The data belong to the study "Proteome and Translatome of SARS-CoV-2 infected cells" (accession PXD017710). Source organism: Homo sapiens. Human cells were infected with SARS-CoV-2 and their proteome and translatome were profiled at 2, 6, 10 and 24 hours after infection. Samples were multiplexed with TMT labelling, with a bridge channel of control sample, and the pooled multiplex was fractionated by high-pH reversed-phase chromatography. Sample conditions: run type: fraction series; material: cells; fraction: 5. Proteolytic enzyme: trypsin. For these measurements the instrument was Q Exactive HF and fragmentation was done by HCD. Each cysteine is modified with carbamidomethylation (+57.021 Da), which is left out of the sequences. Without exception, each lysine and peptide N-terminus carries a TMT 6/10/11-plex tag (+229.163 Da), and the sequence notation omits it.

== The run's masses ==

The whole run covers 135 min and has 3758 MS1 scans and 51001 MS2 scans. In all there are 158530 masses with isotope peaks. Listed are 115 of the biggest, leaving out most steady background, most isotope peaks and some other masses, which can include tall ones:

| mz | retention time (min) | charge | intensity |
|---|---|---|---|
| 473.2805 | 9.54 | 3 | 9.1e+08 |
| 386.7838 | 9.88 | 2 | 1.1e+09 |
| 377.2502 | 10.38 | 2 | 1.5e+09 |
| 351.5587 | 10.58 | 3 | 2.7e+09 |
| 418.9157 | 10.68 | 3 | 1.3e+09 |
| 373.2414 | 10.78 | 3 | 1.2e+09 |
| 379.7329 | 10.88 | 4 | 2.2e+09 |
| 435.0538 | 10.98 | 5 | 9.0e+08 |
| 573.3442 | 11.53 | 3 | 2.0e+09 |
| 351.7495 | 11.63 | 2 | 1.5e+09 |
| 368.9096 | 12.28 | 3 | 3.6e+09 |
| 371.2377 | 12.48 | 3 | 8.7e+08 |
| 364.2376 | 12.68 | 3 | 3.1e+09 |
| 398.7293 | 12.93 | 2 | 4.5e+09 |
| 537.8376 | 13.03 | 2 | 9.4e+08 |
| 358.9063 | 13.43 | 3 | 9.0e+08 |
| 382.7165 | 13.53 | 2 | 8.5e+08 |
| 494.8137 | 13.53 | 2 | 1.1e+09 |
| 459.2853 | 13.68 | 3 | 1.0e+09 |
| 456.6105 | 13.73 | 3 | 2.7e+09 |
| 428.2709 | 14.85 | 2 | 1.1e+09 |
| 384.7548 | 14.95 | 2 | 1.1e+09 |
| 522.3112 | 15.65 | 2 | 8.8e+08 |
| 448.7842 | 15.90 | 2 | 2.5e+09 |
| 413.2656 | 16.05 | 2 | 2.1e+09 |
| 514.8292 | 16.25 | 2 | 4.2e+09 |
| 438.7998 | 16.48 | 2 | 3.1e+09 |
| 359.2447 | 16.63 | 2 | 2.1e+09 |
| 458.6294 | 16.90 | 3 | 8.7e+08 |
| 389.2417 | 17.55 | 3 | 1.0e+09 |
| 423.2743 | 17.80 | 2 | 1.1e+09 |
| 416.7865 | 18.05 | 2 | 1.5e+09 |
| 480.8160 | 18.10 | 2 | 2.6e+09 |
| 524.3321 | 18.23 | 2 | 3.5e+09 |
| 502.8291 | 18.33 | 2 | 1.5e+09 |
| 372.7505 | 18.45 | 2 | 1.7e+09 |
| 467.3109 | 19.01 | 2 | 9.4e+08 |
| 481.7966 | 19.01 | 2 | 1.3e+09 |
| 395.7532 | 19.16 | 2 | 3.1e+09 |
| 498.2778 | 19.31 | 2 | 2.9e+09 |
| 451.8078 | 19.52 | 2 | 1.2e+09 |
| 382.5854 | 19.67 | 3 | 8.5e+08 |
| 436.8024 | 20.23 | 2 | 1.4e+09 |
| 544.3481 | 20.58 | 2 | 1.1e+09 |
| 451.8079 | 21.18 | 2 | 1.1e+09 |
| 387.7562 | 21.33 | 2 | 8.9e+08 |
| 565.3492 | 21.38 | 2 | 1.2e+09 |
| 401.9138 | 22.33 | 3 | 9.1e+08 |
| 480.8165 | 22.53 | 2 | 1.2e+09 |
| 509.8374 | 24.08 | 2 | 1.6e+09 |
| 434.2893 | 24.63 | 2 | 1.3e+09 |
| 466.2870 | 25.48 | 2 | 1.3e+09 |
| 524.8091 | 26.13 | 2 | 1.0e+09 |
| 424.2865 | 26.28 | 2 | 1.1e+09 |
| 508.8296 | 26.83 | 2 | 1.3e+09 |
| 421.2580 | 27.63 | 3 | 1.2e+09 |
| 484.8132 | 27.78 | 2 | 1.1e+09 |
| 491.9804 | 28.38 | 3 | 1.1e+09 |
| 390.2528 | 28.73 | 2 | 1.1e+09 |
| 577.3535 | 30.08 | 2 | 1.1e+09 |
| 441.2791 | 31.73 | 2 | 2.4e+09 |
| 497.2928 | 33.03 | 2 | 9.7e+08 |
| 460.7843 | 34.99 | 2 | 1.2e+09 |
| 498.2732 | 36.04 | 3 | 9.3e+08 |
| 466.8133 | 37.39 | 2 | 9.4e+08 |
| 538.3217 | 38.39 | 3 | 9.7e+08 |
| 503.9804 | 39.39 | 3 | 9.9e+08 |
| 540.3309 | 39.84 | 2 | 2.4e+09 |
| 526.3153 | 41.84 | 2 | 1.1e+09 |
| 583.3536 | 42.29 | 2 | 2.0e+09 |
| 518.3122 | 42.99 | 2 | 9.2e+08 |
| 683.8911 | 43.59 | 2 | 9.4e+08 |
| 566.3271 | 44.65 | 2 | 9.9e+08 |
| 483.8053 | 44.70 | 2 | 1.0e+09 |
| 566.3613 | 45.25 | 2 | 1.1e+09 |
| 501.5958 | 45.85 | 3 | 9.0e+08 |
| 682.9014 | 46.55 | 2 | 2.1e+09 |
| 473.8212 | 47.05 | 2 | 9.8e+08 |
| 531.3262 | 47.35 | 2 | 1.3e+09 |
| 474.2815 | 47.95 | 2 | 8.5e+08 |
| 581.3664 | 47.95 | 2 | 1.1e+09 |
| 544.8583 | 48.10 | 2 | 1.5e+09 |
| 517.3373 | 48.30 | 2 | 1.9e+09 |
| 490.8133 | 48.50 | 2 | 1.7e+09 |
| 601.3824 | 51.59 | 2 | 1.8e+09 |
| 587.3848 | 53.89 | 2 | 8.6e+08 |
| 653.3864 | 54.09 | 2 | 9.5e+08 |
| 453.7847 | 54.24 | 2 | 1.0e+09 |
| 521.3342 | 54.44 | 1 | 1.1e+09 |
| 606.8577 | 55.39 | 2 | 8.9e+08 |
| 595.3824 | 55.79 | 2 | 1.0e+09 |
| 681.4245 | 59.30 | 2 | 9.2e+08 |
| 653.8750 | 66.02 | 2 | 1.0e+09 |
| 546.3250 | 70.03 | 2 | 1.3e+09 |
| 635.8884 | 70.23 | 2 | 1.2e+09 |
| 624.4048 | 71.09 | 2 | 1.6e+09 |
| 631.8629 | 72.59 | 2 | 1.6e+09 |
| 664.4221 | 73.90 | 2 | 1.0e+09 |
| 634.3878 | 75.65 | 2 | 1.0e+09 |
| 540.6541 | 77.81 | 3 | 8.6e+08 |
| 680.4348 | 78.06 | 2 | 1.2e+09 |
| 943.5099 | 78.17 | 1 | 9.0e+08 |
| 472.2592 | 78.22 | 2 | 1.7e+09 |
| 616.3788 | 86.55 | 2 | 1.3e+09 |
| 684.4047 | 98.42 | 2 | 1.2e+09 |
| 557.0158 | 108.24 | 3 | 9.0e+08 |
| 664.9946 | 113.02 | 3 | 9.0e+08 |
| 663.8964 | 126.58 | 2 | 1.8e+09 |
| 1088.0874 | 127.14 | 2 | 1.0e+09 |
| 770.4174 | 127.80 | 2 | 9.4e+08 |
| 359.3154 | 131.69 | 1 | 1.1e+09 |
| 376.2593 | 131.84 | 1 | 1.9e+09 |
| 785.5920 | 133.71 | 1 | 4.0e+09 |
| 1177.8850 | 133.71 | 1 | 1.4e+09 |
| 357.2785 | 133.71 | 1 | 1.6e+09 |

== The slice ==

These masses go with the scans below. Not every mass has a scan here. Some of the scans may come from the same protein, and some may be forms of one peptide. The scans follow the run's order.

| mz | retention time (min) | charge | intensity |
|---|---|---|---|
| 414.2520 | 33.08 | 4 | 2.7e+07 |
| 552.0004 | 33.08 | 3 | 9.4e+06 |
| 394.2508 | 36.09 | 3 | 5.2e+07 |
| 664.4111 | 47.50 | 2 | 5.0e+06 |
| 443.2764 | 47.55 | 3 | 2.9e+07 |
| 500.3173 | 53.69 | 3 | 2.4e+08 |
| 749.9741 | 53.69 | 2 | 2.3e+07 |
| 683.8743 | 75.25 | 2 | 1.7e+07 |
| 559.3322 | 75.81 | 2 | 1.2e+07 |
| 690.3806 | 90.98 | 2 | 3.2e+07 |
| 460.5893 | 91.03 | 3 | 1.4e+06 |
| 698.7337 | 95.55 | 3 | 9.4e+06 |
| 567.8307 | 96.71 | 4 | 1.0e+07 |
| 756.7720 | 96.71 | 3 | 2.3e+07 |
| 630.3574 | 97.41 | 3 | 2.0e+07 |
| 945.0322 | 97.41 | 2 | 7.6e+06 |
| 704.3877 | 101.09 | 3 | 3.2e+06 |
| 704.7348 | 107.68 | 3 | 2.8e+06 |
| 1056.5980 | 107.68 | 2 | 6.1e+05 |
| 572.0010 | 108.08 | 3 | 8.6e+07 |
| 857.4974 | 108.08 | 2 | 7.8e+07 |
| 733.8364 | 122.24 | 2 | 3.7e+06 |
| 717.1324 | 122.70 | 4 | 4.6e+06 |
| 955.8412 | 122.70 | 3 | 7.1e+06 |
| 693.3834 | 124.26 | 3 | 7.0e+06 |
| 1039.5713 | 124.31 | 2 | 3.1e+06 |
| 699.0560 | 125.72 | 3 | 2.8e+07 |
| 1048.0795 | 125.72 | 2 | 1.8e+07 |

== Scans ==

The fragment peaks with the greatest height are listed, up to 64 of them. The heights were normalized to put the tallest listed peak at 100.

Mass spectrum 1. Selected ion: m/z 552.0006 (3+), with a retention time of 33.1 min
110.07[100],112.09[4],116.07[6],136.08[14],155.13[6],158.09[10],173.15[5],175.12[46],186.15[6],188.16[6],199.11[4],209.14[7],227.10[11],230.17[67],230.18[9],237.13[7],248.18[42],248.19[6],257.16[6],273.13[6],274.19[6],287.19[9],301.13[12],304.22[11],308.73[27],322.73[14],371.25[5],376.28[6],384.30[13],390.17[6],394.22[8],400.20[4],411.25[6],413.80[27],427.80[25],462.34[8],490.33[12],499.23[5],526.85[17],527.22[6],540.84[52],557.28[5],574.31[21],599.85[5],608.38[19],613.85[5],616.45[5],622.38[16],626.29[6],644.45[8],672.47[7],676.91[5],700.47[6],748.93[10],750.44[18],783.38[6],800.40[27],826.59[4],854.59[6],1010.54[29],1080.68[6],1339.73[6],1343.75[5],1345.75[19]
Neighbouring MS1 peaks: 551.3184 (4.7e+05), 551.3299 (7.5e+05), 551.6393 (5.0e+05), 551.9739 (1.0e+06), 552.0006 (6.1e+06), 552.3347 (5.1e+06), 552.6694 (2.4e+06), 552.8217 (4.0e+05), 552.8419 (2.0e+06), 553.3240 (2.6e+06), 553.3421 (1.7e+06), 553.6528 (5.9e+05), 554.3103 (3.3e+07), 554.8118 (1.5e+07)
Best candidate: GKPLPEYHVR (firm, 99%)
Source protein: DNA-dependent protein kinase catalytic subunit (PRKDC, P78527)
Fragment assignments: 110.07 immonium H | 112.09 immonium R-17 | 136.08 immonium Y | 158.09 y1-17 | 175.12 y1 | 199.11 int(PE-28) | 209.14 int(HV-28) | 227.10 int(PE) | 230.17 intact tag | 237.13 int(HV) | 257.16 y2-17 | 273.13 int(YH-28) | 274.19 y2 | 287.19 b1 | 301.13 int(YH) | 322.73 b2^2+ | 371.25 b3^2+ | 390.17 int(PEY) | 394.22 y3-17 | 400.20 int(YHV) | 411.25 y3 | 427.80 b4^2+ | 527.22 int(PEYH) | 540.84 b6^2+ | 557.28 y4-17 | 574.31 y4 | 616.45 a2 | 622.38 b7^2+ | 626.29 int(PEYHV) | 644.45 b2 | 783.38 y6-17 | 800.40 y6 | 826.59 a4 | 854.59 b4 | 1010.54 y8 | 1080.68 b6

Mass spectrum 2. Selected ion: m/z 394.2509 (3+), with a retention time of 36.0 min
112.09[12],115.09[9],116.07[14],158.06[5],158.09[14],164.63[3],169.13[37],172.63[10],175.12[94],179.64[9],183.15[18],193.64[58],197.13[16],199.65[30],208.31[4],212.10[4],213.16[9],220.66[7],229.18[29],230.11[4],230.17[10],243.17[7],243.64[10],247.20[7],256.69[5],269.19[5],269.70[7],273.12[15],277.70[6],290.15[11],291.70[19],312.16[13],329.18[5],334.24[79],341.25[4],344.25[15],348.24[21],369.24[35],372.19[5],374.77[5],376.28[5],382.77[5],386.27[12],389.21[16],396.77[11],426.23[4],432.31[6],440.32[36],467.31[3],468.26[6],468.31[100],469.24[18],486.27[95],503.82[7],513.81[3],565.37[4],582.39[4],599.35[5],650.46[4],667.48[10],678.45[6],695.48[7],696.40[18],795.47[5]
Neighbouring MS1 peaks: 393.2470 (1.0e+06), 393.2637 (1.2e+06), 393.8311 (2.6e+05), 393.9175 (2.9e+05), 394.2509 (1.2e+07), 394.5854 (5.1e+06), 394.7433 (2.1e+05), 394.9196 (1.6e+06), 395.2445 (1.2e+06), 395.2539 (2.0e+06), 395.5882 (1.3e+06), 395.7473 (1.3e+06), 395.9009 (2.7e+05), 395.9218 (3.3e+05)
Best candidate: RVPIPVDR (firm, 99%)
Source protein: Glycerol-3-phosphate dehydrogenase, mitochondrial (GPD2, P43304)
Fragment assignments: 112.09 immonium R-17 | 158.09 y1-17 | 169.13 int(VP-28) | 175.12 y1 | 193.64 b1^2+ | 197.13 int(VP) | 230.17 intact tag | 243.17 b2^2+ | 243.64 y4^2+ | 273.12 y2-17 | 290.15 y2 | 291.70 b3^2+ | 312.16 int(PVD) | 348.24 b4^2+ | 372.19 y3-17 | 386.27 b1 | 389.21 y3 | 396.77 b5^2+ | 468.26 y4-18 | 468.31 b2-17 | 469.24 y4-17 | 486.27 y4 | 503.82 b7^2+ | 565.37 b3-17 | 582.39 b3 | 599.35 y5 | 667.48 a4 | 678.45 b4-17 | 695.48 b4 | 696.40 y6 | 795.47 y7

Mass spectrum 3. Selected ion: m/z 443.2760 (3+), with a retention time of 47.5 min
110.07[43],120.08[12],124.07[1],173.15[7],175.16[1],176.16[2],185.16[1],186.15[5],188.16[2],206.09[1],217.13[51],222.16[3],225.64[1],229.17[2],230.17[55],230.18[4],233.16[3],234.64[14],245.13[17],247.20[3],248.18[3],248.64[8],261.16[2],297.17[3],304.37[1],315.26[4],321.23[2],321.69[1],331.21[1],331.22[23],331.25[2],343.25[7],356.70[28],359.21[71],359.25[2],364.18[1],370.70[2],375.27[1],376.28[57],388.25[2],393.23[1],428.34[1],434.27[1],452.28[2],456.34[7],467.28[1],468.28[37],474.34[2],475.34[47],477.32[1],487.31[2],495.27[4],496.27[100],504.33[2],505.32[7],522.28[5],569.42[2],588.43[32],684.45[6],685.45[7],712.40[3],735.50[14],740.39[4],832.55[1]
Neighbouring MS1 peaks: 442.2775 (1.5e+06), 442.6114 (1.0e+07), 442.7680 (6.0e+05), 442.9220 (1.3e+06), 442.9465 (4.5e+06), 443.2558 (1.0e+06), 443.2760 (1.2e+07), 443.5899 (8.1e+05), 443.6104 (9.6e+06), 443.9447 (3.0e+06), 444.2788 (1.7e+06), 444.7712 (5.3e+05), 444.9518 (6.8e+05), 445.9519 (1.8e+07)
Best candidate: EHPFLVK (firm, 99%)
Source protein: DNA-dependent protein kinase catalytic subunit (PRKDC, P78527)
Fragment assignments: 110.07 immonium H | 120.08 immonium F | 217.13 int(PF-28) | 230.17 intact tag | 233.16 int(FL-28) | 245.13 int(PF) | 248.64 b2^2+ | 261.16 int(FL) | 297.17 b3^2+ | 331.22 a1 | 359.21 b1 | 359.25 y1-17 | 370.70 b4^2+ | 376.28 y1 | 468.28 a2 | 475.34 y2 | 495.27 int(HPFL) | 496.27 b2 | 588.43 y3 | 712.40 a4 | 735.50 y4 | 740.39 b4 | 832.55 y5

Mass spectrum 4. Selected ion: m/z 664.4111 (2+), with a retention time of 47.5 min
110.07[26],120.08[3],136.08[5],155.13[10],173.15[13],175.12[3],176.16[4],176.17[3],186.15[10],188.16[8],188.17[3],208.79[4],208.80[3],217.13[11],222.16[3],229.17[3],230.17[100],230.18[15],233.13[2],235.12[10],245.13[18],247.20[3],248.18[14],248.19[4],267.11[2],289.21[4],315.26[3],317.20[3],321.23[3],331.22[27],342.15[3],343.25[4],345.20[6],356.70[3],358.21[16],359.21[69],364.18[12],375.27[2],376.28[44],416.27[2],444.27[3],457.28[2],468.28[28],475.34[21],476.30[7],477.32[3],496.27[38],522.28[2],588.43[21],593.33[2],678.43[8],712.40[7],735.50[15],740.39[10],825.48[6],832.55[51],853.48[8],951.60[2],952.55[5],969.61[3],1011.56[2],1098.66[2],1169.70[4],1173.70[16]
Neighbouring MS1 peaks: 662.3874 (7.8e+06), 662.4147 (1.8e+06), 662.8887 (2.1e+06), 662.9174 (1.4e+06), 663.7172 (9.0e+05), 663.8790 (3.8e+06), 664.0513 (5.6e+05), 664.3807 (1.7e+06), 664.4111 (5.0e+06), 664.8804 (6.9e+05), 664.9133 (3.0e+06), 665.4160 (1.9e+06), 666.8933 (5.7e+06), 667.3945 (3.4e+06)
The same neutral mass as scan 3, in a different charge state and at about the same time. Recurring here: that scan's b1, b2, b4, y1, y2, y3, y4 and y5.
Best candidate: EHPFLVK (firm, 99%)
Source protein: DNA-dependent protein kinase catalytic subunit (PRKDC, P78527)
Fragment assignments: 110.07 immonium H | 120.08 immonium F | 217.13 int(PF-28) | 230.17 intact tag | 235.12 int(HP) | 245.13 int(PF) | 331.22 a1 | 358.21 int(PFL) | 359.21 b1 | 376.28 y1 | 457.28 int(PFLV) | 468.28 a2 | 475.34 y2 | 496.27 b2 | 588.43 y3 | 593.33 b3 | 712.40 a4 | 735.50 y4 | 740.39 b4 | 825.48 a5 | 832.55 y5 | 853.48 b5 | 952.55 b6 | 969.61 y6

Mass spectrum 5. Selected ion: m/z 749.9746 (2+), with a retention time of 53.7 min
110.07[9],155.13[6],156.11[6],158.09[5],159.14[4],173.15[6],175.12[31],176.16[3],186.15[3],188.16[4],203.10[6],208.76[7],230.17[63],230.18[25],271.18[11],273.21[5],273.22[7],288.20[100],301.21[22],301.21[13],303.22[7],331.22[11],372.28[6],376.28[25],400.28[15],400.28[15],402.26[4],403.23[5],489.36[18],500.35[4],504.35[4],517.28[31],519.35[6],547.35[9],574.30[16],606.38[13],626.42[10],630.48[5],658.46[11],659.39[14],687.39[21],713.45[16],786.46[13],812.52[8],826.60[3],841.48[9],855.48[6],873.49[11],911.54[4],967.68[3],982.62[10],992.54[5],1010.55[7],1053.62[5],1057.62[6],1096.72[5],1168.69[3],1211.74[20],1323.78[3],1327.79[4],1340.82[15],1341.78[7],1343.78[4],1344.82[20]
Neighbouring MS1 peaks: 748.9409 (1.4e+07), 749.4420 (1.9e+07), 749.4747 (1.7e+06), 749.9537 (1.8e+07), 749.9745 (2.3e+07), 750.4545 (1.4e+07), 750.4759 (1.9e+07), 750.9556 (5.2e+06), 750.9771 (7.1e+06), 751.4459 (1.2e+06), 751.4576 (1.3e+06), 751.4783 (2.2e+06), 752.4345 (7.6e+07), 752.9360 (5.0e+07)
Best candidate: AKPVLEDLR (firm, 99%)
Source protein: Apolipoprotein A-I (APOA1, P15497, Bos taurus), a common contaminant
Fragment assignments: 158.09 y1-17 | 175.12 y1 | 230.17 intact tag | 271.18 y2-17 | 273.21 a1 | 288.20 y2 | 301.21 b1 | 403.23 y3 | 606.38 b7^2+ | 658.46 b2 | 841.48 y7 | 967.68 b5 | 1096.72 b6 | 1211.74 b7
Probably co-isolated: TADGIVSHLK (2+), giving 376.28 y1 | 402.26 b2 | 489.36 y2 | 517.28 b3 | 574.30 b4 | 626.42 y3 | 687.39 b5 | 713.45 y4 | 786.46 b6 | 812.52 y5 | 873.49 b7 | 982.62 y7 | 1010.55 b8 | 1168.69 y9

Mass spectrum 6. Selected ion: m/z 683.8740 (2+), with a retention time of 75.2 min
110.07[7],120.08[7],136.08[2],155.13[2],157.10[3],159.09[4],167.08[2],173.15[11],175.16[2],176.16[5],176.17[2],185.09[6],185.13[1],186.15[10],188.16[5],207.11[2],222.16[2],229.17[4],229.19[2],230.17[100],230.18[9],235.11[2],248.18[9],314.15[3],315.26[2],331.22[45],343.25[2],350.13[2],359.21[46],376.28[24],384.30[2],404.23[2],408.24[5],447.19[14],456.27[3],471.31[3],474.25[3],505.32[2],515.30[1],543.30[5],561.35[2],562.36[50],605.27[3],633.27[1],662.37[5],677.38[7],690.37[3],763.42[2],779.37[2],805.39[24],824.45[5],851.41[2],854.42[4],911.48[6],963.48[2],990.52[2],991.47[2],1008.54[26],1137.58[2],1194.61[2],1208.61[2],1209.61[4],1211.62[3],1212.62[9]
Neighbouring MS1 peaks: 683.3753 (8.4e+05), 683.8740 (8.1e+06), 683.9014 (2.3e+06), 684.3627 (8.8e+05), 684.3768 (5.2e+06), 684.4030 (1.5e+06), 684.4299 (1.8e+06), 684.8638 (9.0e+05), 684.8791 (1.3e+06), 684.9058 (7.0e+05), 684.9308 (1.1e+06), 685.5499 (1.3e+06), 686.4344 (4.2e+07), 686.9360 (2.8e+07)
Best candidate: EPSFDWK (firm, 99%)
Source protein: DNA-dependent protein kinase catalytic subunit (PRKDC, P78527)
Fragment assignments: 120.08 immonium F | 157.10 int(PS-28) | 159.09 immonium W | 167.08 int(PS-18) | 185.09 int(PS) | 207.11 int(SF-28) | 230.17 intact tag | 235.11 int(SF) | 331.22 a1 | 350.13 int(SFD) | 359.21 b1 | 376.28 y1 | 447.19 int(PSFD) | 456.27 b2 | 515.30 a3 | 543.30 b3 | 562.36 y2 | 633.27 int(PSFDW) | 662.37 a4 | 677.38 y3 | 690.37 b4 | 805.39 b5 | 824.45 y4 | 911.48 y5 | 963.48 a6 | 990.52 y6-18 | 991.47 b6 | 1008.54 y6

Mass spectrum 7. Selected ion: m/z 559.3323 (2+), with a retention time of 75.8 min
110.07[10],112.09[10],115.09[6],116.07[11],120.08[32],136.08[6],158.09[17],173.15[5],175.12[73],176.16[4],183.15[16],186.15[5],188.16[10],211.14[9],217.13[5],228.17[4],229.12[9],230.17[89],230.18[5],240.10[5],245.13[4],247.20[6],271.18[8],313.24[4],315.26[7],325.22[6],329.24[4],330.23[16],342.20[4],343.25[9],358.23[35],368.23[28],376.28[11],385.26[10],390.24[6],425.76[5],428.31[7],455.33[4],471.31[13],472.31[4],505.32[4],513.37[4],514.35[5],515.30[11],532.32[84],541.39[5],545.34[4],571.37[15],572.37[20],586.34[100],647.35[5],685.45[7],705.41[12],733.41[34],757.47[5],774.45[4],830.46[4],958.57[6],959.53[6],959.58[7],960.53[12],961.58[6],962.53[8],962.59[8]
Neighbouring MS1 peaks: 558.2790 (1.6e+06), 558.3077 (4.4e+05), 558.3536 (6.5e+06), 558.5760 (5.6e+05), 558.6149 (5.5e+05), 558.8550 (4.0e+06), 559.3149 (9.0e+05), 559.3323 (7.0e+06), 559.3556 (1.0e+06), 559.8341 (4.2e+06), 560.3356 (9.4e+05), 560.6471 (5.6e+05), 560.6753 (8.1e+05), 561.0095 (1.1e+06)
Best candidate: QIDFPLR (firm, 99%)
Source protein: Insulin-like growth factor 2 mRNA-binding protein 2 (IGF2BP2, Q9Y6M1)
Fragment assignments: 112.09 immonium R-17 | 120.08 immonium F | 158.09 y1-17 | 175.12 y1 | 183.15 int(PL-28) | 211.14 int(PL) | 217.13 int(FP-28) | 229.12 int(ID) | 230.17 intact tag | 245.13 int(FP) | 271.18 y2-17 | 330.23 a1 | 358.23 b1 | 368.23 y3-17 | 385.26 y3 | 471.31 b2 | 515.30 y4-17 | 532.32 y4 | 586.34 b3 | 647.35 y5 | 705.41 a4 | 733.41 b4 | 830.46 b5

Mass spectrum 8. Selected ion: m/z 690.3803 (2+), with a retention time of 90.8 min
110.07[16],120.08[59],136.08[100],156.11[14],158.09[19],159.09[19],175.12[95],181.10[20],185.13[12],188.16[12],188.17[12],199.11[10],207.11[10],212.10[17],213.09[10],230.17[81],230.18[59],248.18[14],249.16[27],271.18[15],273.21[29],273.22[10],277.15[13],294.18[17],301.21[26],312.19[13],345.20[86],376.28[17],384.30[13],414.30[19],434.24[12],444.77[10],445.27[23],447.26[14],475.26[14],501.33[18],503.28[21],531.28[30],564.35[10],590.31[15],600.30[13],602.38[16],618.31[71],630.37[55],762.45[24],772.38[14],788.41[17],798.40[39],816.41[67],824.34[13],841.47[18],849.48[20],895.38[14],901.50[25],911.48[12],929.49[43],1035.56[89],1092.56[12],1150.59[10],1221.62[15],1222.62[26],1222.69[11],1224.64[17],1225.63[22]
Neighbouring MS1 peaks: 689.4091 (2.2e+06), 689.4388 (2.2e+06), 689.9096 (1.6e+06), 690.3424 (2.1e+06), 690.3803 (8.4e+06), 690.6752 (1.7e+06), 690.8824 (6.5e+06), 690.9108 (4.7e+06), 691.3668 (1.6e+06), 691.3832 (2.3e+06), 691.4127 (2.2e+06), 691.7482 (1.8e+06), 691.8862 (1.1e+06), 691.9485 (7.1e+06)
Best candidate: DWSPTLYIR (firm, 99%)
Source protein: Glycerol-3-phosphate dehydrogenase, mitochondrial (GPD2, P43304)
Fragment assignments: 136.08 immonium Y | 158.09 y1-17 | 159.09 immonium W | 175.12 y1 | 181.10 int(PT-18) | 199.11 int(PT) | 230.17 intact tag | 249.16 int(LY-28) | 271.18 y2-17 | 277.15 int(LY) | 294.18 int(PTL-18) | 312.19 int(PTL) | 345.20 b1 | 434.24 y3-17 | 475.26 int(PTLY) | 503.28 a2 | 531.28 b2 | 564.35 y4 | 590.31 a3 | 600.30 b3-18 | 618.31 b3 | 762.45 y6 | 788.41 a5 | 798.40 b5-18 | 816.41 b5 | 849.48 y7 | 901.50 a6 | 911.48 b6-18 | 929.49 b6 | 1035.56 y8 | 1092.56 b7

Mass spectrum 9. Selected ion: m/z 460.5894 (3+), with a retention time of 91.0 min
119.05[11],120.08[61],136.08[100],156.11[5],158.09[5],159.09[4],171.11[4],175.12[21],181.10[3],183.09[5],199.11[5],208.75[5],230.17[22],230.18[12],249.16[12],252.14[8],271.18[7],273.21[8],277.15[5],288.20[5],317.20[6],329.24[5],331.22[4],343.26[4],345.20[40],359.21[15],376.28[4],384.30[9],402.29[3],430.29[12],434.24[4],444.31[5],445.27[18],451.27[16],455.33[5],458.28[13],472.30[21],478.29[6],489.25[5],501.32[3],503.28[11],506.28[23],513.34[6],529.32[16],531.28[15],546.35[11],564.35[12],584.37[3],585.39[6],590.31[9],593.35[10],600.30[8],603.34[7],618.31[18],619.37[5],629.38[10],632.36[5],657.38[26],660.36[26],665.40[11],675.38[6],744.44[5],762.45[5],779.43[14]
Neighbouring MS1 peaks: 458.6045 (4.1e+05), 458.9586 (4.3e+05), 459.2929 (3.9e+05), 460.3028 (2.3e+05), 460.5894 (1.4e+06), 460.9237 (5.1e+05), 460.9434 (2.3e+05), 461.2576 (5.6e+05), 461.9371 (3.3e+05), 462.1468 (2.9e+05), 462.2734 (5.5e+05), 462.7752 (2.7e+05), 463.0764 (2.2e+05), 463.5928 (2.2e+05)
The same neutral mass as scan 8, at another charge and at about the same time. Recurring here: scan 8's b1, b2, b3, y1, y4 and y6.
Best candidate: DWSPTLYIR (firm, 99%)
Source protein: Glycerol-3-phosphate dehydrogenase, mitochondrial (GPD2, P43304)
Fragment assignments: 136.08 immonium Y | 158.09 y1-17 | 159.09 immonium W | 175.12 y1 | 230.17 intact tag | 271.18 y2-17 | 288.20 y2 | 317.20 a1 | 345.20 b1 | 434.24 y3-17 | 451.27 y3 | 503.28 a2 | 531.28 b2 | 564.35 y4 | 590.31 a3 | 600.30 b3-18 | 618.31 b3 | 665.40 y5 | 744.44 y6-18 | 762.45 y6

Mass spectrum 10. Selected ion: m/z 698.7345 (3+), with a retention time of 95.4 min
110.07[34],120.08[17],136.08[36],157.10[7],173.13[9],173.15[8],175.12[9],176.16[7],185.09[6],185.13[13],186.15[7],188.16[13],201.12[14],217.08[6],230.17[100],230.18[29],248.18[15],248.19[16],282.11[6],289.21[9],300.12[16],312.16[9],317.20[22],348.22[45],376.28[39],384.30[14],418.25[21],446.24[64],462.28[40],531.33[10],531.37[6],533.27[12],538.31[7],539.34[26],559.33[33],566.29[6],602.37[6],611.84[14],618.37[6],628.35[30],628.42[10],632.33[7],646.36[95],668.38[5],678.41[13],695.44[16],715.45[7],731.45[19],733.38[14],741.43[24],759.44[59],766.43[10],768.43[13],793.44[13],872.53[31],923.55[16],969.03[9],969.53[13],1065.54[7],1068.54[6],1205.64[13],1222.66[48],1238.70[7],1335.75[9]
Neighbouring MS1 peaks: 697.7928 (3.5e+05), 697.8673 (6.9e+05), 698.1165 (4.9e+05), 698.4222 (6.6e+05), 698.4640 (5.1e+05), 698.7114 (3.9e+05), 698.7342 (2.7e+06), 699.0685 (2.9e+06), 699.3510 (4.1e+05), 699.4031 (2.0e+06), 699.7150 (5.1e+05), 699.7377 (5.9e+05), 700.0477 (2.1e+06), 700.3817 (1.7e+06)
Best candidate: SEISLLPSDIDRYK (firm, 99%)
Source protein: Glycerol-3-phosphate dehydrogenase, mitochondrial (GPD2, P43304)
Fragment assignments: 136.08 immonium Y | 157.10 int(PS-28) | 173.13 int(IS-28) | 185.09 int(PS) | 201.12 int(IS) | 230.17 intact tag | 282.11 int(PSD-18) | 289.21 a1 | 300.12 int(PSD) | 317.20 b1 | 348.22 y3^2+ | 376.28 y1 | 418.25 a2 | 446.24 b2 | 462.28 y5^2+ | 531.33 a3 | 539.34 y2 | 559.33 b3 | 611.84 y8^2+ | 618.37 a4 | 628.35 b4-18 | 646.36 b4 | 668.38 y9^2+ | 678.41 y3-17 | 695.44 y3 | 731.45 a5 | 741.43 b5-18 | 759.44 b5 | 768.43 y11^2+ | 793.44 y4-17 | 872.53 b6 | 923.55 y5 | 1205.64 y8-17 | 1222.66 y8 | 1335.75 y9

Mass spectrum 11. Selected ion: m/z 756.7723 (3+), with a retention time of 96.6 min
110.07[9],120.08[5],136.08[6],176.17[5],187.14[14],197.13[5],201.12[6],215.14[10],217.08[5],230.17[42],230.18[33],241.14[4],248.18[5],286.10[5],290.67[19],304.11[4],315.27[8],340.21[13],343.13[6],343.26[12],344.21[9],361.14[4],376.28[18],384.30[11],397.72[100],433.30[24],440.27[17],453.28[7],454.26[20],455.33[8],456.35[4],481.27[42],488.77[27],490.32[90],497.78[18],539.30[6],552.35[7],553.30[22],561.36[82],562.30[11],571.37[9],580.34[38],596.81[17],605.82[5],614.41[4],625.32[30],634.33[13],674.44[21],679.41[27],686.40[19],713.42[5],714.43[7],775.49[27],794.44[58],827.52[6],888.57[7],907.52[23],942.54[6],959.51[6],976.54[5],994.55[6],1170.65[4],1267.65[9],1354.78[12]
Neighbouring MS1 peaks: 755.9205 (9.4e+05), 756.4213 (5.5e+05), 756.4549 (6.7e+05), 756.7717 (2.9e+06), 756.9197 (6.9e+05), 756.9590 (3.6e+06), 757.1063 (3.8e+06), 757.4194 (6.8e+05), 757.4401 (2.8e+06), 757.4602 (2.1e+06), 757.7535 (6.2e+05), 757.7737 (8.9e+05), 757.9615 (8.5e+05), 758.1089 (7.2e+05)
Best candidate: NHVVDISESGLITIAGGK (firm, 99%)
Source protein: Glycerol-3-phosphate dehydrogenase, mitochondrial (GPD2, P43304)
Fragment assignments: 110.07 immonium H | 187.14 int(IT-28) | 197.13 int(IT-18) | 201.12 int(IS) | 215.14 int(IT) | 217.08 int(SE) | 230.17 intact tag | 241.14 b2^2+ | 286.10 int(SES-18) | 290.67 b3^2+ | 304.11 int(SES) | 340.21 b4^2+ | 344.21 b1 | 361.14 int(SESG) | 376.28 y1 | 397.72 b5^2+ | 433.30 y2 | 453.28 a2 | 454.26 b6^2+ | 481.27 b2 | 488.77 b7-18^2+ | 490.32 y3 | 497.78 b7^2+ | 552.35 a3 | 553.30 b8-18^2+ | 561.36 y4 | 562.30 b8^2+ | 580.34 b3 | 596.81 b9-18^2+ | 605.82 b9^2+ | 625.32 b10-18^2+ | 634.33 b10^2+ | 674.44 y5 | 679.41 b4 | 775.49 y6 | 794.44 b5 | 888.57 y7 | 907.52 b6 | 976.54 b7-18 | 994.55 b7 | 1267.65 b10

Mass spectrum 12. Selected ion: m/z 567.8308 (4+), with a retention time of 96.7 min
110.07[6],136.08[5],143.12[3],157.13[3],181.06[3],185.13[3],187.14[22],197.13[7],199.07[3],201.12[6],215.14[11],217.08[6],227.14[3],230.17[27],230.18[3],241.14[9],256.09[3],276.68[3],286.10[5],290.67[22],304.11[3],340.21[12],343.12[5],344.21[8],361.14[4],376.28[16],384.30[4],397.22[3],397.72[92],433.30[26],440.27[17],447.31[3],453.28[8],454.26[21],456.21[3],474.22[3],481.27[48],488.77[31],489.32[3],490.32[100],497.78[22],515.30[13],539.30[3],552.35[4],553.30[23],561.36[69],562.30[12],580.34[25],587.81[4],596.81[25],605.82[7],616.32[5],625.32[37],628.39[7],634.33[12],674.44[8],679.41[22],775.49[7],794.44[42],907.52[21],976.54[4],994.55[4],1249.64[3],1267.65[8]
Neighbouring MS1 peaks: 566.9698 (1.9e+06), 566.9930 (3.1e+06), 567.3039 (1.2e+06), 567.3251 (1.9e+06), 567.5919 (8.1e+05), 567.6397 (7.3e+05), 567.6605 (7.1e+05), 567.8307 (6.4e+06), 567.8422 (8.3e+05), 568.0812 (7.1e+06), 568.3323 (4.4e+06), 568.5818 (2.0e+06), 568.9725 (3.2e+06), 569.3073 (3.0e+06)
Same neutral mass as scan 11, at another charge and at about the same time. Shared peaks include that scan's b10, b10^2+, y1, y2, y3, y4, y5 and y6.
Best candidate: NHVVDISESGLITIAGGK (firm, 99%)
Source protein: Glycerol-3-phosphate dehydrogenase, mitochondrial (GPD2, P43304)
Fragment assignments: 110.07 immonium H | 157.13 int(IA-28) | 185.13 int(IA) | 187.14 int(IT-28) | 197.13 int(IT-18) | 199.07 int(SE-18) | 201.12 int(IS) | 215.14 int(IT) | 217.08 int(SE) | 230.17 intact tag | 241.14 b2^2+ | 286.10 int(SES-18) | 290.67 b3^2+ | 304.11 int(SES) | 340.21 b4^2+ | 344.21 b1 | 361.14 int(SESG) | 376.28 y1 | 397.72 b5^2+ | 433.30 y2 | 453.28 a2 | 454.26 b6^2+ | 481.27 b2 | 488.77 b7-18^2+ | 490.32 y3 | 497.78 b7^2+ | 552.35 a3 | 553.30 b8-18^2+ | 561.36 y4 | 562.30 b8^2+ | 580.34 b3 | 596.81 b9-18^2+ | 605.82 b9^2+ | 625.32 b10-18^2+ | 634.33 b10^2+ | 674.44 y5 | 679.41 b4 | 775.49 y6 | 794.44 b5 | 907.52 b6 | 976.54 b7-18 | 994.55 b7 | 1249.64 b10-18 | 1267.65 b10

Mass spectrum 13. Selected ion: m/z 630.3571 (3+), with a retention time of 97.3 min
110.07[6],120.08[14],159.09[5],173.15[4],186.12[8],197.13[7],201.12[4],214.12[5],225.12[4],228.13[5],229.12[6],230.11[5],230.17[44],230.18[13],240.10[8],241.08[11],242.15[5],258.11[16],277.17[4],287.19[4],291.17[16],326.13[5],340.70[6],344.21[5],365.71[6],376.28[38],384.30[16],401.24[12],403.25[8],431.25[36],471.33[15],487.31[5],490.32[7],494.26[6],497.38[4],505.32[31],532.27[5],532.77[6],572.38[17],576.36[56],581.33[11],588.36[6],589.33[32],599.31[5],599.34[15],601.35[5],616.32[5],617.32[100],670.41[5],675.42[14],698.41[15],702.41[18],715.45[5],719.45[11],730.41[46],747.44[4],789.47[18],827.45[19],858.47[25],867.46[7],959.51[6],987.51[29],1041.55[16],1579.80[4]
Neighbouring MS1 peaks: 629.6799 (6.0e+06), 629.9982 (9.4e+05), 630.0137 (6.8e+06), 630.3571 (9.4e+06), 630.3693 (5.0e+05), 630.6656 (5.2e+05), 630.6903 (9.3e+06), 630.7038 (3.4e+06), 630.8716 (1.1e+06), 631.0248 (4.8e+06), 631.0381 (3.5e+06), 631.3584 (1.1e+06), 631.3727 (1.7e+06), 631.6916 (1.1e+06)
Best candidate: GGSWIQEINVAEK (firm, 99%)
Source protein: DNA-dependent protein kinase catalytic subunit (PRKDC, P78527)
Fragment assignments: 159.09 immonium W | 186.12 int(NV-28) | 214.12 int(NV) | 228.13 int(IN) | 230.11 int(QE-28) | 230.17 intact tag | 240.10 int(QE-18) | 242.15 int(IQ) | 258.11 int(QE) | 287.19 b1 | 344.21 b2 | 376.28 y1 | 403.25 a3 | 431.25 b3 | 487.31 y2-18 | 505.32 y2 | 576.36 y3 | 589.33 a4 | 599.31 b4-18 | 617.32 b4 | 675.42 y4 | 702.41 a5 | 730.41 b5 | 789.47 y5 | 858.47 b6 | 959.51 a7 | 987.51 b7

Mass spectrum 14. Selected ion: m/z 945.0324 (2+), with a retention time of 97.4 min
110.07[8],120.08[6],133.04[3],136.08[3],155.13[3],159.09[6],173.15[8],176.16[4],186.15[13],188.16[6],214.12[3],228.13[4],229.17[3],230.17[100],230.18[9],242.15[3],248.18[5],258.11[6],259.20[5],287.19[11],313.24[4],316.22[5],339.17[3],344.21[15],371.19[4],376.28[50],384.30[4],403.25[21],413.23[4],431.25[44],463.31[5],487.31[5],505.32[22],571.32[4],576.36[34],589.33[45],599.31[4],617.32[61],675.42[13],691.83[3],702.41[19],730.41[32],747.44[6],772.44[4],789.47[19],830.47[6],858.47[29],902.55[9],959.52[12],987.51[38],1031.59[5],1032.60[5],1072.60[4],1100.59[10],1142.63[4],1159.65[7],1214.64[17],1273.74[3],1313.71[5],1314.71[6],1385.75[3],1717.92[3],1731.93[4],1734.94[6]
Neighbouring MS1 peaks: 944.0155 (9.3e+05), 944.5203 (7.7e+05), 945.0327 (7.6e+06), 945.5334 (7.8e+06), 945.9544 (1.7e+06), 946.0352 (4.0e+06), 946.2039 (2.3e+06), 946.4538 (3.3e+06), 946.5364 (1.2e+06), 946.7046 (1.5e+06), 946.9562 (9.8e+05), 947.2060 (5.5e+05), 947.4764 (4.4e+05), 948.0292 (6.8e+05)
The same neutral mass as scan 13, in a different charge state and at about the same time. Shared peaks include scan 13's b5, b6, b7, y1, y2, y3, y4 and y5.
Best candidate: GGSWIQEINVAEK (firm, 99%)
Source protein: DNA-dependent protein kinase catalytic subunit (PRKDC, P78527)
Fragment assignments: 159.09 immonium W | 214.12 int(NV) | 228.13 int(IN) | 230.17 intact tag | 242.15 int(IQ) | 258.11 int(QE) | 259.20 a1 | 287.19 b1 | 316.22 a2 | 344.21 b2 | 371.19 int(IQE) | 376.28 y1 | 403.25 a3 | 413.23 b3-18 | 431.25 b3 | 487.31 y2-18 | 505.32 y2 | 571.32 y8-18^2+ | 576.36 y3 | 589.33 a4 | 599.31 b4-18 | 617.32 b4 | 675.42 y4 | 702.41 a5 | 730.41 b5 | 772.44 y5-17 | 789.47 y5 | 830.47 a6 | 858.47 b6 | 902.55 y6 | 959.52 a7 | 987.51 b7 | 1031.59 y7 | 1032.60 y7 M+1 | 1072.60 a8 | 1100.59 b8 | 1142.63 y8-17 | 1159.65 y8 | 1214.64 b9 | 1313.71 b10 | 1314.71 b10 M+1

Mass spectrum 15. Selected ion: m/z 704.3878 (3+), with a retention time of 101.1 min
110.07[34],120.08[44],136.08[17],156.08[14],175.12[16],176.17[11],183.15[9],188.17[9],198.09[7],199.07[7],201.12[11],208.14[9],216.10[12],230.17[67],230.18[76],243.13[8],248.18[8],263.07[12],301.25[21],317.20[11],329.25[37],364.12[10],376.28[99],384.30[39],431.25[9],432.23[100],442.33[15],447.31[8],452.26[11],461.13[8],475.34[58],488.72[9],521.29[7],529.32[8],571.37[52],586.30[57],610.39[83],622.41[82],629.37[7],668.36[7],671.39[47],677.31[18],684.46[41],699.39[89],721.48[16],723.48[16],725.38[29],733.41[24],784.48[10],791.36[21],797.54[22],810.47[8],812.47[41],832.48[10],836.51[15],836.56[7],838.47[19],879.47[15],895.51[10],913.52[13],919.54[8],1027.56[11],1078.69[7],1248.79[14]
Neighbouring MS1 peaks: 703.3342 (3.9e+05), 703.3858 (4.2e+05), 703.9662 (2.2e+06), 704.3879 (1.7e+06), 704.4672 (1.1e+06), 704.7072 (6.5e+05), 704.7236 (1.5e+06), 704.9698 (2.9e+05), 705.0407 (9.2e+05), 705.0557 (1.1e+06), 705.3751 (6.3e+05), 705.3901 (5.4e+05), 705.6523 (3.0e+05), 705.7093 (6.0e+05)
Best candidate: SDPGLLTNTM(ox)DVFVK (firm, 99%)
Source protein: DNA-dependent protein kinase catalytic subunit (PRKDC, P78527)
Fragment assignments: 120.08 immonium F | 230.17 intact tag | 317.20 b1 | 364.12 int(TM(ox)D) | 376.28 y1 | 432.23 b2 | 475.34 y2 | 586.30 b4 | 622.41 y3 | 671.39 a5 | 699.39 b5 | 721.48 y4 | 784.48 a6 | 812.47 b6 | 836.51 y5 | 895.51 b7-18 | 913.52 b7 | 919.54 y6-64 | 1027.56 b8

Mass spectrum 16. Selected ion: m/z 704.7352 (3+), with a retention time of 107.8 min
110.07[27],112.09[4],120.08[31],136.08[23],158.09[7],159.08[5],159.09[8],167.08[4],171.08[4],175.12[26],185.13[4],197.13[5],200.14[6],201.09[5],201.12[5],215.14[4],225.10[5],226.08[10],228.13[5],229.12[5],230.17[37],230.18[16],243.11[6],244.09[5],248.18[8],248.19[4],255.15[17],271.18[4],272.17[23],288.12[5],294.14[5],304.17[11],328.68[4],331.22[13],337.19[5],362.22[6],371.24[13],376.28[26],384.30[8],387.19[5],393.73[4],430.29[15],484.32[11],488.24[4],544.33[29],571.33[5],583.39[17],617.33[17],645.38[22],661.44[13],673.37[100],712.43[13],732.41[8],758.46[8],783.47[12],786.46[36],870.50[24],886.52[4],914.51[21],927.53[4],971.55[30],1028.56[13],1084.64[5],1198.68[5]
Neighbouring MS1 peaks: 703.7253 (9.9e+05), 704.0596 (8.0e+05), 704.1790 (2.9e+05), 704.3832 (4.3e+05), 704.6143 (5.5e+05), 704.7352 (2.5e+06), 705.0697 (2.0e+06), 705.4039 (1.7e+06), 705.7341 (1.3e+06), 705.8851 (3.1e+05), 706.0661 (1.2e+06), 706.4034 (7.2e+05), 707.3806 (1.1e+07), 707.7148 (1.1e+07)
Best candidate: TVNELQNLTSAEVIVPR (firm, 99%)
Source protein: Insulin-like growth factor 2 mRNA-binding protein 2 (IGF2BP2, Q9Y6M1)
Fragment assignments: 112.09 immonium R-17 | 158.09 y1-17 | 159.08 int(SA) | 175.12 y1 | 197.13 int(VP) | 200.14 int(NL-28) | 201.09 int(AE) | 201.12 int(EV-28) | 215.14 int(LT) | 226.08 int(NE-18) | 228.13 int(NL) | 229.12 int(EV) | 230.17 intact tag | 243.11 int(QN) | 244.09 int(NE) | 255.15 y2-17 | 272.17 y2 | 288.12 int(SAE) | 331.22 b1 | 371.24 y3 | 387.19 int(SAEV) | 430.29 b2 | 484.32 y4 | 544.33 b3 | 583.39 y5 | 645.38 a4 | 673.37 b4 | 712.43 y6 | 758.46 a5 | 783.47 y7 | 786.46 b5 | 870.50 y8 | 886.52 a6 | 914.51 b6 | 971.55 y9 | 1028.56 b7 | 1084.64 y10 | 1198.68 y11

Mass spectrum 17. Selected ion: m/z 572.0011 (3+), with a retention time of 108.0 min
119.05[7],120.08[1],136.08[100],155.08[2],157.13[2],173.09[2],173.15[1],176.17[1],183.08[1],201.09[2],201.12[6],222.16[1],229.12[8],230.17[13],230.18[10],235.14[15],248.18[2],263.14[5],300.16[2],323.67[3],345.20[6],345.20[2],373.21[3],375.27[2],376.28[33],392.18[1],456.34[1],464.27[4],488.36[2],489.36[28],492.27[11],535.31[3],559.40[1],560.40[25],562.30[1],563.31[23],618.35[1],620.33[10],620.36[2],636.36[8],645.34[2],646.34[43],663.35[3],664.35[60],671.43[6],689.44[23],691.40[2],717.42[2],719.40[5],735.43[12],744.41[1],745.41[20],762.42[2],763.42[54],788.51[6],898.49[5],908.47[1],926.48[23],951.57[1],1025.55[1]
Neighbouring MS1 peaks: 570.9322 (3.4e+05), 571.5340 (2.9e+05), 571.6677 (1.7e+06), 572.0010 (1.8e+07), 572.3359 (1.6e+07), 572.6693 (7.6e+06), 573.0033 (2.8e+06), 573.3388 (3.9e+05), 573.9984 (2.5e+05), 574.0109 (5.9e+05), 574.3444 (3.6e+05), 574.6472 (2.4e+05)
Best candidate: DFATVYVEAIK (firm, 99%)
Source protein: Apolipoprotein A-I (APOA1, P15497, Bos taurus), a common contaminant
Fragment assignments: 120.08 immonium F | 136.08 immonium Y | 155.08 int(AT-18) | 173.09 int(AT) | 183.08 int(EA-18) | 201.09 int(EA) | 201.12 int(TV) | 229.12 int(VE) | 230.17 intact tag | 235.14 int(VY-28) | 263.14 int(VY) | 300.16 int(VEA) | 345.20 b1 | 376.28 y1 | 392.18 int(YVE) | 464.27 a2 | 489.36 y2 | 492.27 b2 | 535.31 a3 | 560.40 y3 | 563.31 b3 | 636.36 a4 | 646.34 b4-18 | 664.35 b4 | 671.43 y4-18 | 689.44 y4 | 735.43 a5 | 745.41 b5-18 | 763.42 b5 | 788.51 y5 | 898.49 a6 | 908.47 b6-18 | 926.48 b6 | 951.57 y6 | 1025.55 b7

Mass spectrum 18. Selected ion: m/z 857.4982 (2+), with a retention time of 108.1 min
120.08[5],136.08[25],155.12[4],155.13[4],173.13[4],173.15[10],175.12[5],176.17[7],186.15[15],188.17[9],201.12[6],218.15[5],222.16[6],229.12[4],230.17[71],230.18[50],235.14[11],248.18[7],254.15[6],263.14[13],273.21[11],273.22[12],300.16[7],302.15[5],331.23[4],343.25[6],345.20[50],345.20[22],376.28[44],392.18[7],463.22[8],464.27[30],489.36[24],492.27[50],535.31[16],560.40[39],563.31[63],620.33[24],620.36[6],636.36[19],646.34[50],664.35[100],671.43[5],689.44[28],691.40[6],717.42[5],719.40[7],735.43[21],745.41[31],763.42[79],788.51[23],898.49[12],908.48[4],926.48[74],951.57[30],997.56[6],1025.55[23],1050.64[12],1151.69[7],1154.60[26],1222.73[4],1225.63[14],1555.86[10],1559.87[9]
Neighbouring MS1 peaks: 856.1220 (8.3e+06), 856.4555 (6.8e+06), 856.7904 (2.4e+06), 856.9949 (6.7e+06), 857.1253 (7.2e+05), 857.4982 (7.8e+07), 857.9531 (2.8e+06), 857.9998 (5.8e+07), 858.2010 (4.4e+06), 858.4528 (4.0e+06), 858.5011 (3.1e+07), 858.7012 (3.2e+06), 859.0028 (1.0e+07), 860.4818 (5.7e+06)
The same neutral mass as scan 17, at another charge and at about the same time. The peaks in common include that scan's b6, b7, y1, y2, y3, y4, y5 and y6.
Best candidate: DFATVYVEAIK (firm, 99%)
Source protein: Apolipoprotein A-I (APOA1, P15497, Bos taurus), a common contaminant
Fragment assignments: 120.08 immonium F | 136.08 immonium Y | 173.13 int(TV-28) | 201.12 int(TV) | 229.12 int(VE) | 230.17 intact tag | 235.14 int(VY-28) | 263.14 int(VY) | 300.16 int(VEA) | 345.20 b1 | 376.28 y1 | 392.18 int(YVE) | 463.22 int(YVEA) | 464.27 a2 | 489.36 y2 | 492.27 b2 | 535.31 a3 | 560.40 y3 | 563.31 b3 | 636.36 a4 | 646.34 b4-18 | 664.35 b4 | 671.43 y4-18 | 689.44 y4 | 735.43 a5 | 745.41 b5-18 | 763.42 b5 | 788.51 y5 | 898.49 a6 | 908.48 b6-18 | 926.48 b6 | 951.57 y6 | 997.56 a7 | 1025.55 b7 | 1050.64 y7 | 1151.69 y8 | 1154.60 b8 | 1222.73 y9 | 1225.63 b9

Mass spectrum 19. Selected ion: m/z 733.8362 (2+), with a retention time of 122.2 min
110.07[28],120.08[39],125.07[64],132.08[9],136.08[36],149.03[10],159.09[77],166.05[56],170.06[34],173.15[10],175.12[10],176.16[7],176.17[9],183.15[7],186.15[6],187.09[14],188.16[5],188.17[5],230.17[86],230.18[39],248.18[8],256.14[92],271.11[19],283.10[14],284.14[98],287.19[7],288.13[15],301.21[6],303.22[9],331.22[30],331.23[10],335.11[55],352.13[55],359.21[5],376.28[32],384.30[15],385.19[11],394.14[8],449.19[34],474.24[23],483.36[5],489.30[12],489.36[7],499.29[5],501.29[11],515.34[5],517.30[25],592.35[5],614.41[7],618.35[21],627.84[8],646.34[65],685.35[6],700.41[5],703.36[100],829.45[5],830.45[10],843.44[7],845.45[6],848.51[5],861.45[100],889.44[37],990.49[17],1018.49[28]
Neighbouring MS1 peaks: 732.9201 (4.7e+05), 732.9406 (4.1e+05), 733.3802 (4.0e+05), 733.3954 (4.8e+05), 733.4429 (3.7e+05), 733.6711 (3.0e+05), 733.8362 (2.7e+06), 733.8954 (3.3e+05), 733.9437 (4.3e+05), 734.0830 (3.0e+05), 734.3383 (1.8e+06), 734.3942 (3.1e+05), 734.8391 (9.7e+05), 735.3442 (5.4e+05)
Best candidate: TWEGWEPWM(ox) (firm, 99%)
Source protein: DNA-dependent protein kinase catalytic subunit (PRKDC, P78527)
Fragment assignments: 159.09 immonium W | 166.05 y1 | 230.17 intact tag | 288.13 y2-64 | 303.22 a1 | 331.22 b1 | 352.13 y2 | 385.19 y3-64 | 449.19 y3 | 489.30 a2 | 499.29 b2-18 | 517.30 b2 | 618.35 a3 | 646.34 b3 | 685.35 b4-18 | 703.36 b4 | 861.45 a5 | 889.44 b5 | 990.49 a6 | 1018.49 b6

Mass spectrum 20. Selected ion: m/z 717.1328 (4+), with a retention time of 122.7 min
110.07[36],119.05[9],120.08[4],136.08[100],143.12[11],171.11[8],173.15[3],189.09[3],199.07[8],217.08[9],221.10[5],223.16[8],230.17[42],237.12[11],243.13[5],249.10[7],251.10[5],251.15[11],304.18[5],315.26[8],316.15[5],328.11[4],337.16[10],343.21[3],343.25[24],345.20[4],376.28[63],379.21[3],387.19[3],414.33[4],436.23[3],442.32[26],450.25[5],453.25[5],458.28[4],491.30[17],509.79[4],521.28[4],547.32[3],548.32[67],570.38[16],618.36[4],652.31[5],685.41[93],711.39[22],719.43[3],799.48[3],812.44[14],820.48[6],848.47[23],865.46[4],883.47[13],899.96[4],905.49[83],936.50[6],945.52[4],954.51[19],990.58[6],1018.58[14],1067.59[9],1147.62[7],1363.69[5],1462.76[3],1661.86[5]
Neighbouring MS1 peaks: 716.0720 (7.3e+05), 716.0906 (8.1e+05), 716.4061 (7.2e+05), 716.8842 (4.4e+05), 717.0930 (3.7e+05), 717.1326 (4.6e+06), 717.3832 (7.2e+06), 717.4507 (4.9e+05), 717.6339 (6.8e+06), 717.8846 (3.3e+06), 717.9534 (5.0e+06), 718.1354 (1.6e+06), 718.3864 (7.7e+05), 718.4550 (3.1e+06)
Best candidate: LVQDYGLESEVAQHLAATYGDK (firm, 99%)
Source protein: Glycerol-3-phosphate dehydrogenase, mitochondrial (GPD2, P43304)
Fragment assignments: 110.07 immonium H | 136.08 immonium Y | 143.12 int(GL-28) | 171.11 int(GL) | 189.09 int(ES-28) | 199.07 int(ES-18) | 217.08 int(ES) | 223.16 int(HL-28) | 230.17 intact tag | 243.13 int(LE) | 251.15 int(HL) | 315.26 a1 | 316.15 int(SEV) | 337.16 int(AQH) | 343.25 b1 | 376.28 y1 | 379.21 int(QHL) | 387.19 int(GLES) | 414.33 a2 | 436.23 int(VAQH) | 442.32 b2 | 450.25 int(AQHL) | 491.30 y2 | 548.32 y3 | 570.38 b3 | 685.41 b4 | 711.39 y4 | 812.44 y5 | 820.48 a5 | 848.47 b5 | 865.46 y6-18 | 883.47 y6 | 899.96 b14^2+ | 905.49 b6 | 936.50 y7-18 | 954.51 y7 | 990.58 a7 | 1018.58 b7 | 1067.59 y8 | 1147.62 b8 | 1363.69 b10 | 1462.76 b11 | 1661.86 b13

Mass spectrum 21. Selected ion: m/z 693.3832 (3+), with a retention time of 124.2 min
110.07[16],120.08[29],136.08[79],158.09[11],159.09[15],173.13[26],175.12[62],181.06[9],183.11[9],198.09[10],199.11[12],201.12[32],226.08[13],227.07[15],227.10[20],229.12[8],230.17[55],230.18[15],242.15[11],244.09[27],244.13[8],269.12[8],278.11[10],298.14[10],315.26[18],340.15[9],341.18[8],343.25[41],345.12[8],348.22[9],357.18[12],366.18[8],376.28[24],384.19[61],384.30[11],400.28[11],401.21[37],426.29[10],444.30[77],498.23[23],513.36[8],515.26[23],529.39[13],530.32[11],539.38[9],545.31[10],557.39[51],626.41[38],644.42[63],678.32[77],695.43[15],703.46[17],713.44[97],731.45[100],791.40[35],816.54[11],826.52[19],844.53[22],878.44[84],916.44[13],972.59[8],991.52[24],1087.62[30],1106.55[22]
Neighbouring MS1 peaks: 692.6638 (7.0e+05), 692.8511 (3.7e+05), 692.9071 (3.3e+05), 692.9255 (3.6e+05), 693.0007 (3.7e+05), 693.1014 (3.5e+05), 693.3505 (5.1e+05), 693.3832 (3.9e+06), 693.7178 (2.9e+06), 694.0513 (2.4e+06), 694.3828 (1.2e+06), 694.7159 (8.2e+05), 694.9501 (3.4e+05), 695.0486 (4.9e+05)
Best candidate: ITISSLQDLSIYNPER (firm, 99%)
Source protein: Insulin-like growth factor 2 mRNA-binding protein 2 (IGF2BP2, Q9Y6M1)
Fragment assignments: 136.08 immonium Y | 158.09 y1-17 | 173.13 int(IS-28) | 175.12 y1 | 183.11 int(IS-18) | 199.11 int(PE-28) | 201.12 int(IS) | 227.10 int(PE) | 229.12 int(DL) | 230.17 intact tag | 242.15 int(LQ) | 244.09 int(QD) | 278.11 int(YN) | 315.26 a1 | 343.25 b1 | 357.18 int(LQD) | 384.19 y3-17 | 401.21 y3 | 426.29 b2-18 | 444.30 b2 | 498.23 y4-17 | 515.26 y4 | 529.39 a3 | 539.38 b3-18 | 557.39 b3 | 626.41 b4-18 | 644.42 b4 | 678.32 y5 | 703.46 a5 | 713.44 b5-18 | 731.45 b5 | 791.40 y6 | 816.54 a6 | 826.52 b6-18 | 844.53 b6 | 878.44 y7 | 972.59 b7 | 991.52 y8 | 1087.62 b8 | 1106.55 y9

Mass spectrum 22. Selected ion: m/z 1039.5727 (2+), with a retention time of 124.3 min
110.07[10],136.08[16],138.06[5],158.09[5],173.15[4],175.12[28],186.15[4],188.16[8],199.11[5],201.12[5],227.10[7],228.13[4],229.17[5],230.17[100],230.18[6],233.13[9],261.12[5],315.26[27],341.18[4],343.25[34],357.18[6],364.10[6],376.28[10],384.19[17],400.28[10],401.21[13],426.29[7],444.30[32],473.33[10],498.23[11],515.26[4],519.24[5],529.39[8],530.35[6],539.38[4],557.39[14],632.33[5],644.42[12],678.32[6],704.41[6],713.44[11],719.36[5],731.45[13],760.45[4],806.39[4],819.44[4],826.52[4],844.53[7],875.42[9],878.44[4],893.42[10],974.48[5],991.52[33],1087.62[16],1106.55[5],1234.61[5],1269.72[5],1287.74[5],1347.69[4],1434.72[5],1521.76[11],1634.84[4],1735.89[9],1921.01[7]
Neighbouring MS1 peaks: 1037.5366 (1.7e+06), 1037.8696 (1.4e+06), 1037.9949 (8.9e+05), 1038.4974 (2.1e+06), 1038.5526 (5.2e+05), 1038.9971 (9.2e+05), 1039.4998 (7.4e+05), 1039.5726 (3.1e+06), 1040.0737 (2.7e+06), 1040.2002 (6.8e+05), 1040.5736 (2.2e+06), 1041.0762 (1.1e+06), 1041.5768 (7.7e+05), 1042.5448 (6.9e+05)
The same neutral mass as scan 21, at another charge and at about the same time. Shared peaks include that scan's b8, y1, y3, y4, y5, y7, y8 and y9.
Best candidate: ITISSLQDLSIYNPER (firm, 99%)
Source protein: Insulin-like growth factor 2 mRNA-binding protein 2 (IGF2BP2, Q9Y6M1)
Fragment assignments: 136.08 immonium Y | 158.09 y1-17 | 175.12 y1 | 199.11 int(PE-28) | 201.12 int(IS) | 227.10 int(PE) | 230.17 intact tag | 315.26 a1 | 343.25 b1 | 357.18 int(LQD) | 384.19 y3-17 | 401.21 y3 | 426.29 b2-18 | 444.30 b2 | 498.23 y4-17 | 515.26 y4 | 529.39 a3 | 539.38 b3-18 | 557.39 b3 | 644.42 b4 | 678.32 y5 | 713.44 b5-18 | 731.45 b5 | 826.52 b6-18 | 844.53 b6 | 878.44 y7 | 991.52 y8 | 1087.62 b8 | 1106.55 y9 | 1234.61 y10 | 1269.72 b10-18 | 1287.74 b10 | 1347.69 y11 | 1434.72 y12 | 1521.76 y13 | 1634.84 y14 | 1735.89 y15

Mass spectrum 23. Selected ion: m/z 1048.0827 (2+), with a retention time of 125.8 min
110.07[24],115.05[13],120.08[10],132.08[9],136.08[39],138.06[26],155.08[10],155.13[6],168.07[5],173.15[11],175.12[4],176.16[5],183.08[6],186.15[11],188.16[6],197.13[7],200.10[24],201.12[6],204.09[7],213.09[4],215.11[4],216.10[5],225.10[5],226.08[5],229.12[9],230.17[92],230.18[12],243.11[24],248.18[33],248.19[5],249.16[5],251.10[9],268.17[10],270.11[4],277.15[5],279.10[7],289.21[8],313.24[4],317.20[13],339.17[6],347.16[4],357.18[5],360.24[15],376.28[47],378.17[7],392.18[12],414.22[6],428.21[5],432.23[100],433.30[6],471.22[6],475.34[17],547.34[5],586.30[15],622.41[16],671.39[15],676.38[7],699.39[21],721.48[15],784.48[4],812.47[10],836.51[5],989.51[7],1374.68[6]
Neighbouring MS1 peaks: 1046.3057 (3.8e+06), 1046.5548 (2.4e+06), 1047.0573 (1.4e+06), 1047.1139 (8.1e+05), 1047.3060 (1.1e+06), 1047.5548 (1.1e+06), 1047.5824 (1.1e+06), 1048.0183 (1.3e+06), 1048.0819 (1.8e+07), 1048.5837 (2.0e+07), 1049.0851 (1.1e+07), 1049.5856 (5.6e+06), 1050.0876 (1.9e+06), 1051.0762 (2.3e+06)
Against scan 15, the neutral mass is about 15.99 Da lighter. The peaks in common include scan 15's b4, b5, b6, y1, y2, y3, y4 and y5.
Best candidate: SDPGLLTNTMDVFVK (firm, 99%)
Source protein: DNA-dependent protein kinase catalytic subunit (PRKDC, P78527)
Fragment assignments: 120.08 immonium F | 230.17 intact tag | 268.17 int(PGL) | 270.11 int(DPG) | 289.21 a1 | 317.20 b1 | 376.28 y1 | 414.22 b2-18 | 432.23 b2 | 475.34 y2 | 586.30 b4 | 622.41 y3 | 671.39 a5 | 699.39 b5 | 721.48 y4 | 784.48 a6 | 812.47 b6 | 836.51 y5 | 1374.68 b11

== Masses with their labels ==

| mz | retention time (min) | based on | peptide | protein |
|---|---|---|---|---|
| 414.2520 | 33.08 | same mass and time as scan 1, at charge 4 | GKPLPEYHVR | PRKDC |
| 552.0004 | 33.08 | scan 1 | GKPLPEYHVR | PRKDC |
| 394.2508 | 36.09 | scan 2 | RVPIPVDR | GPD2 |
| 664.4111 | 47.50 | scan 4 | EHPFLVK | PRKDC |
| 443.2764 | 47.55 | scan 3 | EHPFLVK | PRKDC |
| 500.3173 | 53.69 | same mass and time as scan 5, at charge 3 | AKPVLEDLR | APOA1 of Bos taurus, a contaminant |
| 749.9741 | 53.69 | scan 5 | AKPVLEDLR | APOA1 of Bos taurus, a contaminant |
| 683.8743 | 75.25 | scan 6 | EPSFDWK | PRKDC |
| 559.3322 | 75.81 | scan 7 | QIDFPLR | IGF2BP2 |
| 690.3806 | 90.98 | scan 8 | DWSPTLYIR | GPD2 |
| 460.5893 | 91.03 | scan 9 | DWSPTLYIR | GPD2 |
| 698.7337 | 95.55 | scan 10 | SEISLLPSDIDRYK | GPD2 |
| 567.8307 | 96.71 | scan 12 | NHVVDISESGLITIAGGK | GPD2 |
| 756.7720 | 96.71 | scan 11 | NHVVDISESGLITIAGGK | GPD2 |
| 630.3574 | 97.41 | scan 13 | GGSWIQEINVAEK | PRKDC |
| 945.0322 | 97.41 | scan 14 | GGSWIQEINVAEK | PRKDC |
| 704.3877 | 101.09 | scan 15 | SDPGLLTNTM(ox)DVFVK | PRKDC |
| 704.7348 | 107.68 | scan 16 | TVNELQNLTSAEVIVPR | IGF2BP2 |
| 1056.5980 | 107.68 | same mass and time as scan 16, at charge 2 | TVNELQNLTSAEVIVPR | IGF2BP2 |
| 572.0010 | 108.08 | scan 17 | DFATVYVEAIK | APOA1 of Bos taurus, a contaminant |
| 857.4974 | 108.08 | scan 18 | DFATVYVEAIK | APOA1 of Bos taurus, a contaminant |
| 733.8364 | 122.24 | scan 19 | TWEGWEPWM(ox) | PRKDC |
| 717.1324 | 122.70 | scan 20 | LVQDYGLESEVAQHLAATYGDK | GPD2 |
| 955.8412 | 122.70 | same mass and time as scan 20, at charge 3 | LVQDYGLESEVAQHLAATYGDK | GPD2 |
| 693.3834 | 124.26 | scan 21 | ITISSLQDLSIYNPER | IGF2BP2 |
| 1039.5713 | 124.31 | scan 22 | ITISSLQDLSIYNPER | IGF2BP2 |
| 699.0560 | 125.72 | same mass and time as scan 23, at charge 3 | SDPGLLTNTMDVFVK | PRKDC |
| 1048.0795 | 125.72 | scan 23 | SDPGLLTNTMDVFVK | PRKDC |

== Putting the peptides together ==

- Scans 1, 3, 4, 6, 13, 14, 15, 19 and 23: 6 peptides of DNA-dependent protein kinase catalytic subunit (PRKDC, P78527). These scans cover residues 3709-3718, 3747-3753, 3993-4014, 4024-4036 and 4120-4128 of its 4128 residues.
- Scans 2, 8, 9, 10, 11, 12 and 20: 5 peptides of Glycerol-3-phosphate dehydrogenase, mitochondrial (GPD2, P43304). These scans cover residues 419-436, 474-504, 616-629 and 715-722 of its 727 residues.
- Scans 5, 17 and 18: 2 peptides of Apolipoprotein A-I (APOA1, P15497, Bos taurus), a common contaminant. These scans cover residues 36-46 and 229-237 of its 265 residues.
- Scans 7, 16, 21 and 22: 3 peptides of Insulin-like growth factor 2 mRNA-binding protein 2 (IGF2BP2, Q9Y6M1). These scans cover residues 191-197, 308-323 and 531-547 of its 599 residues.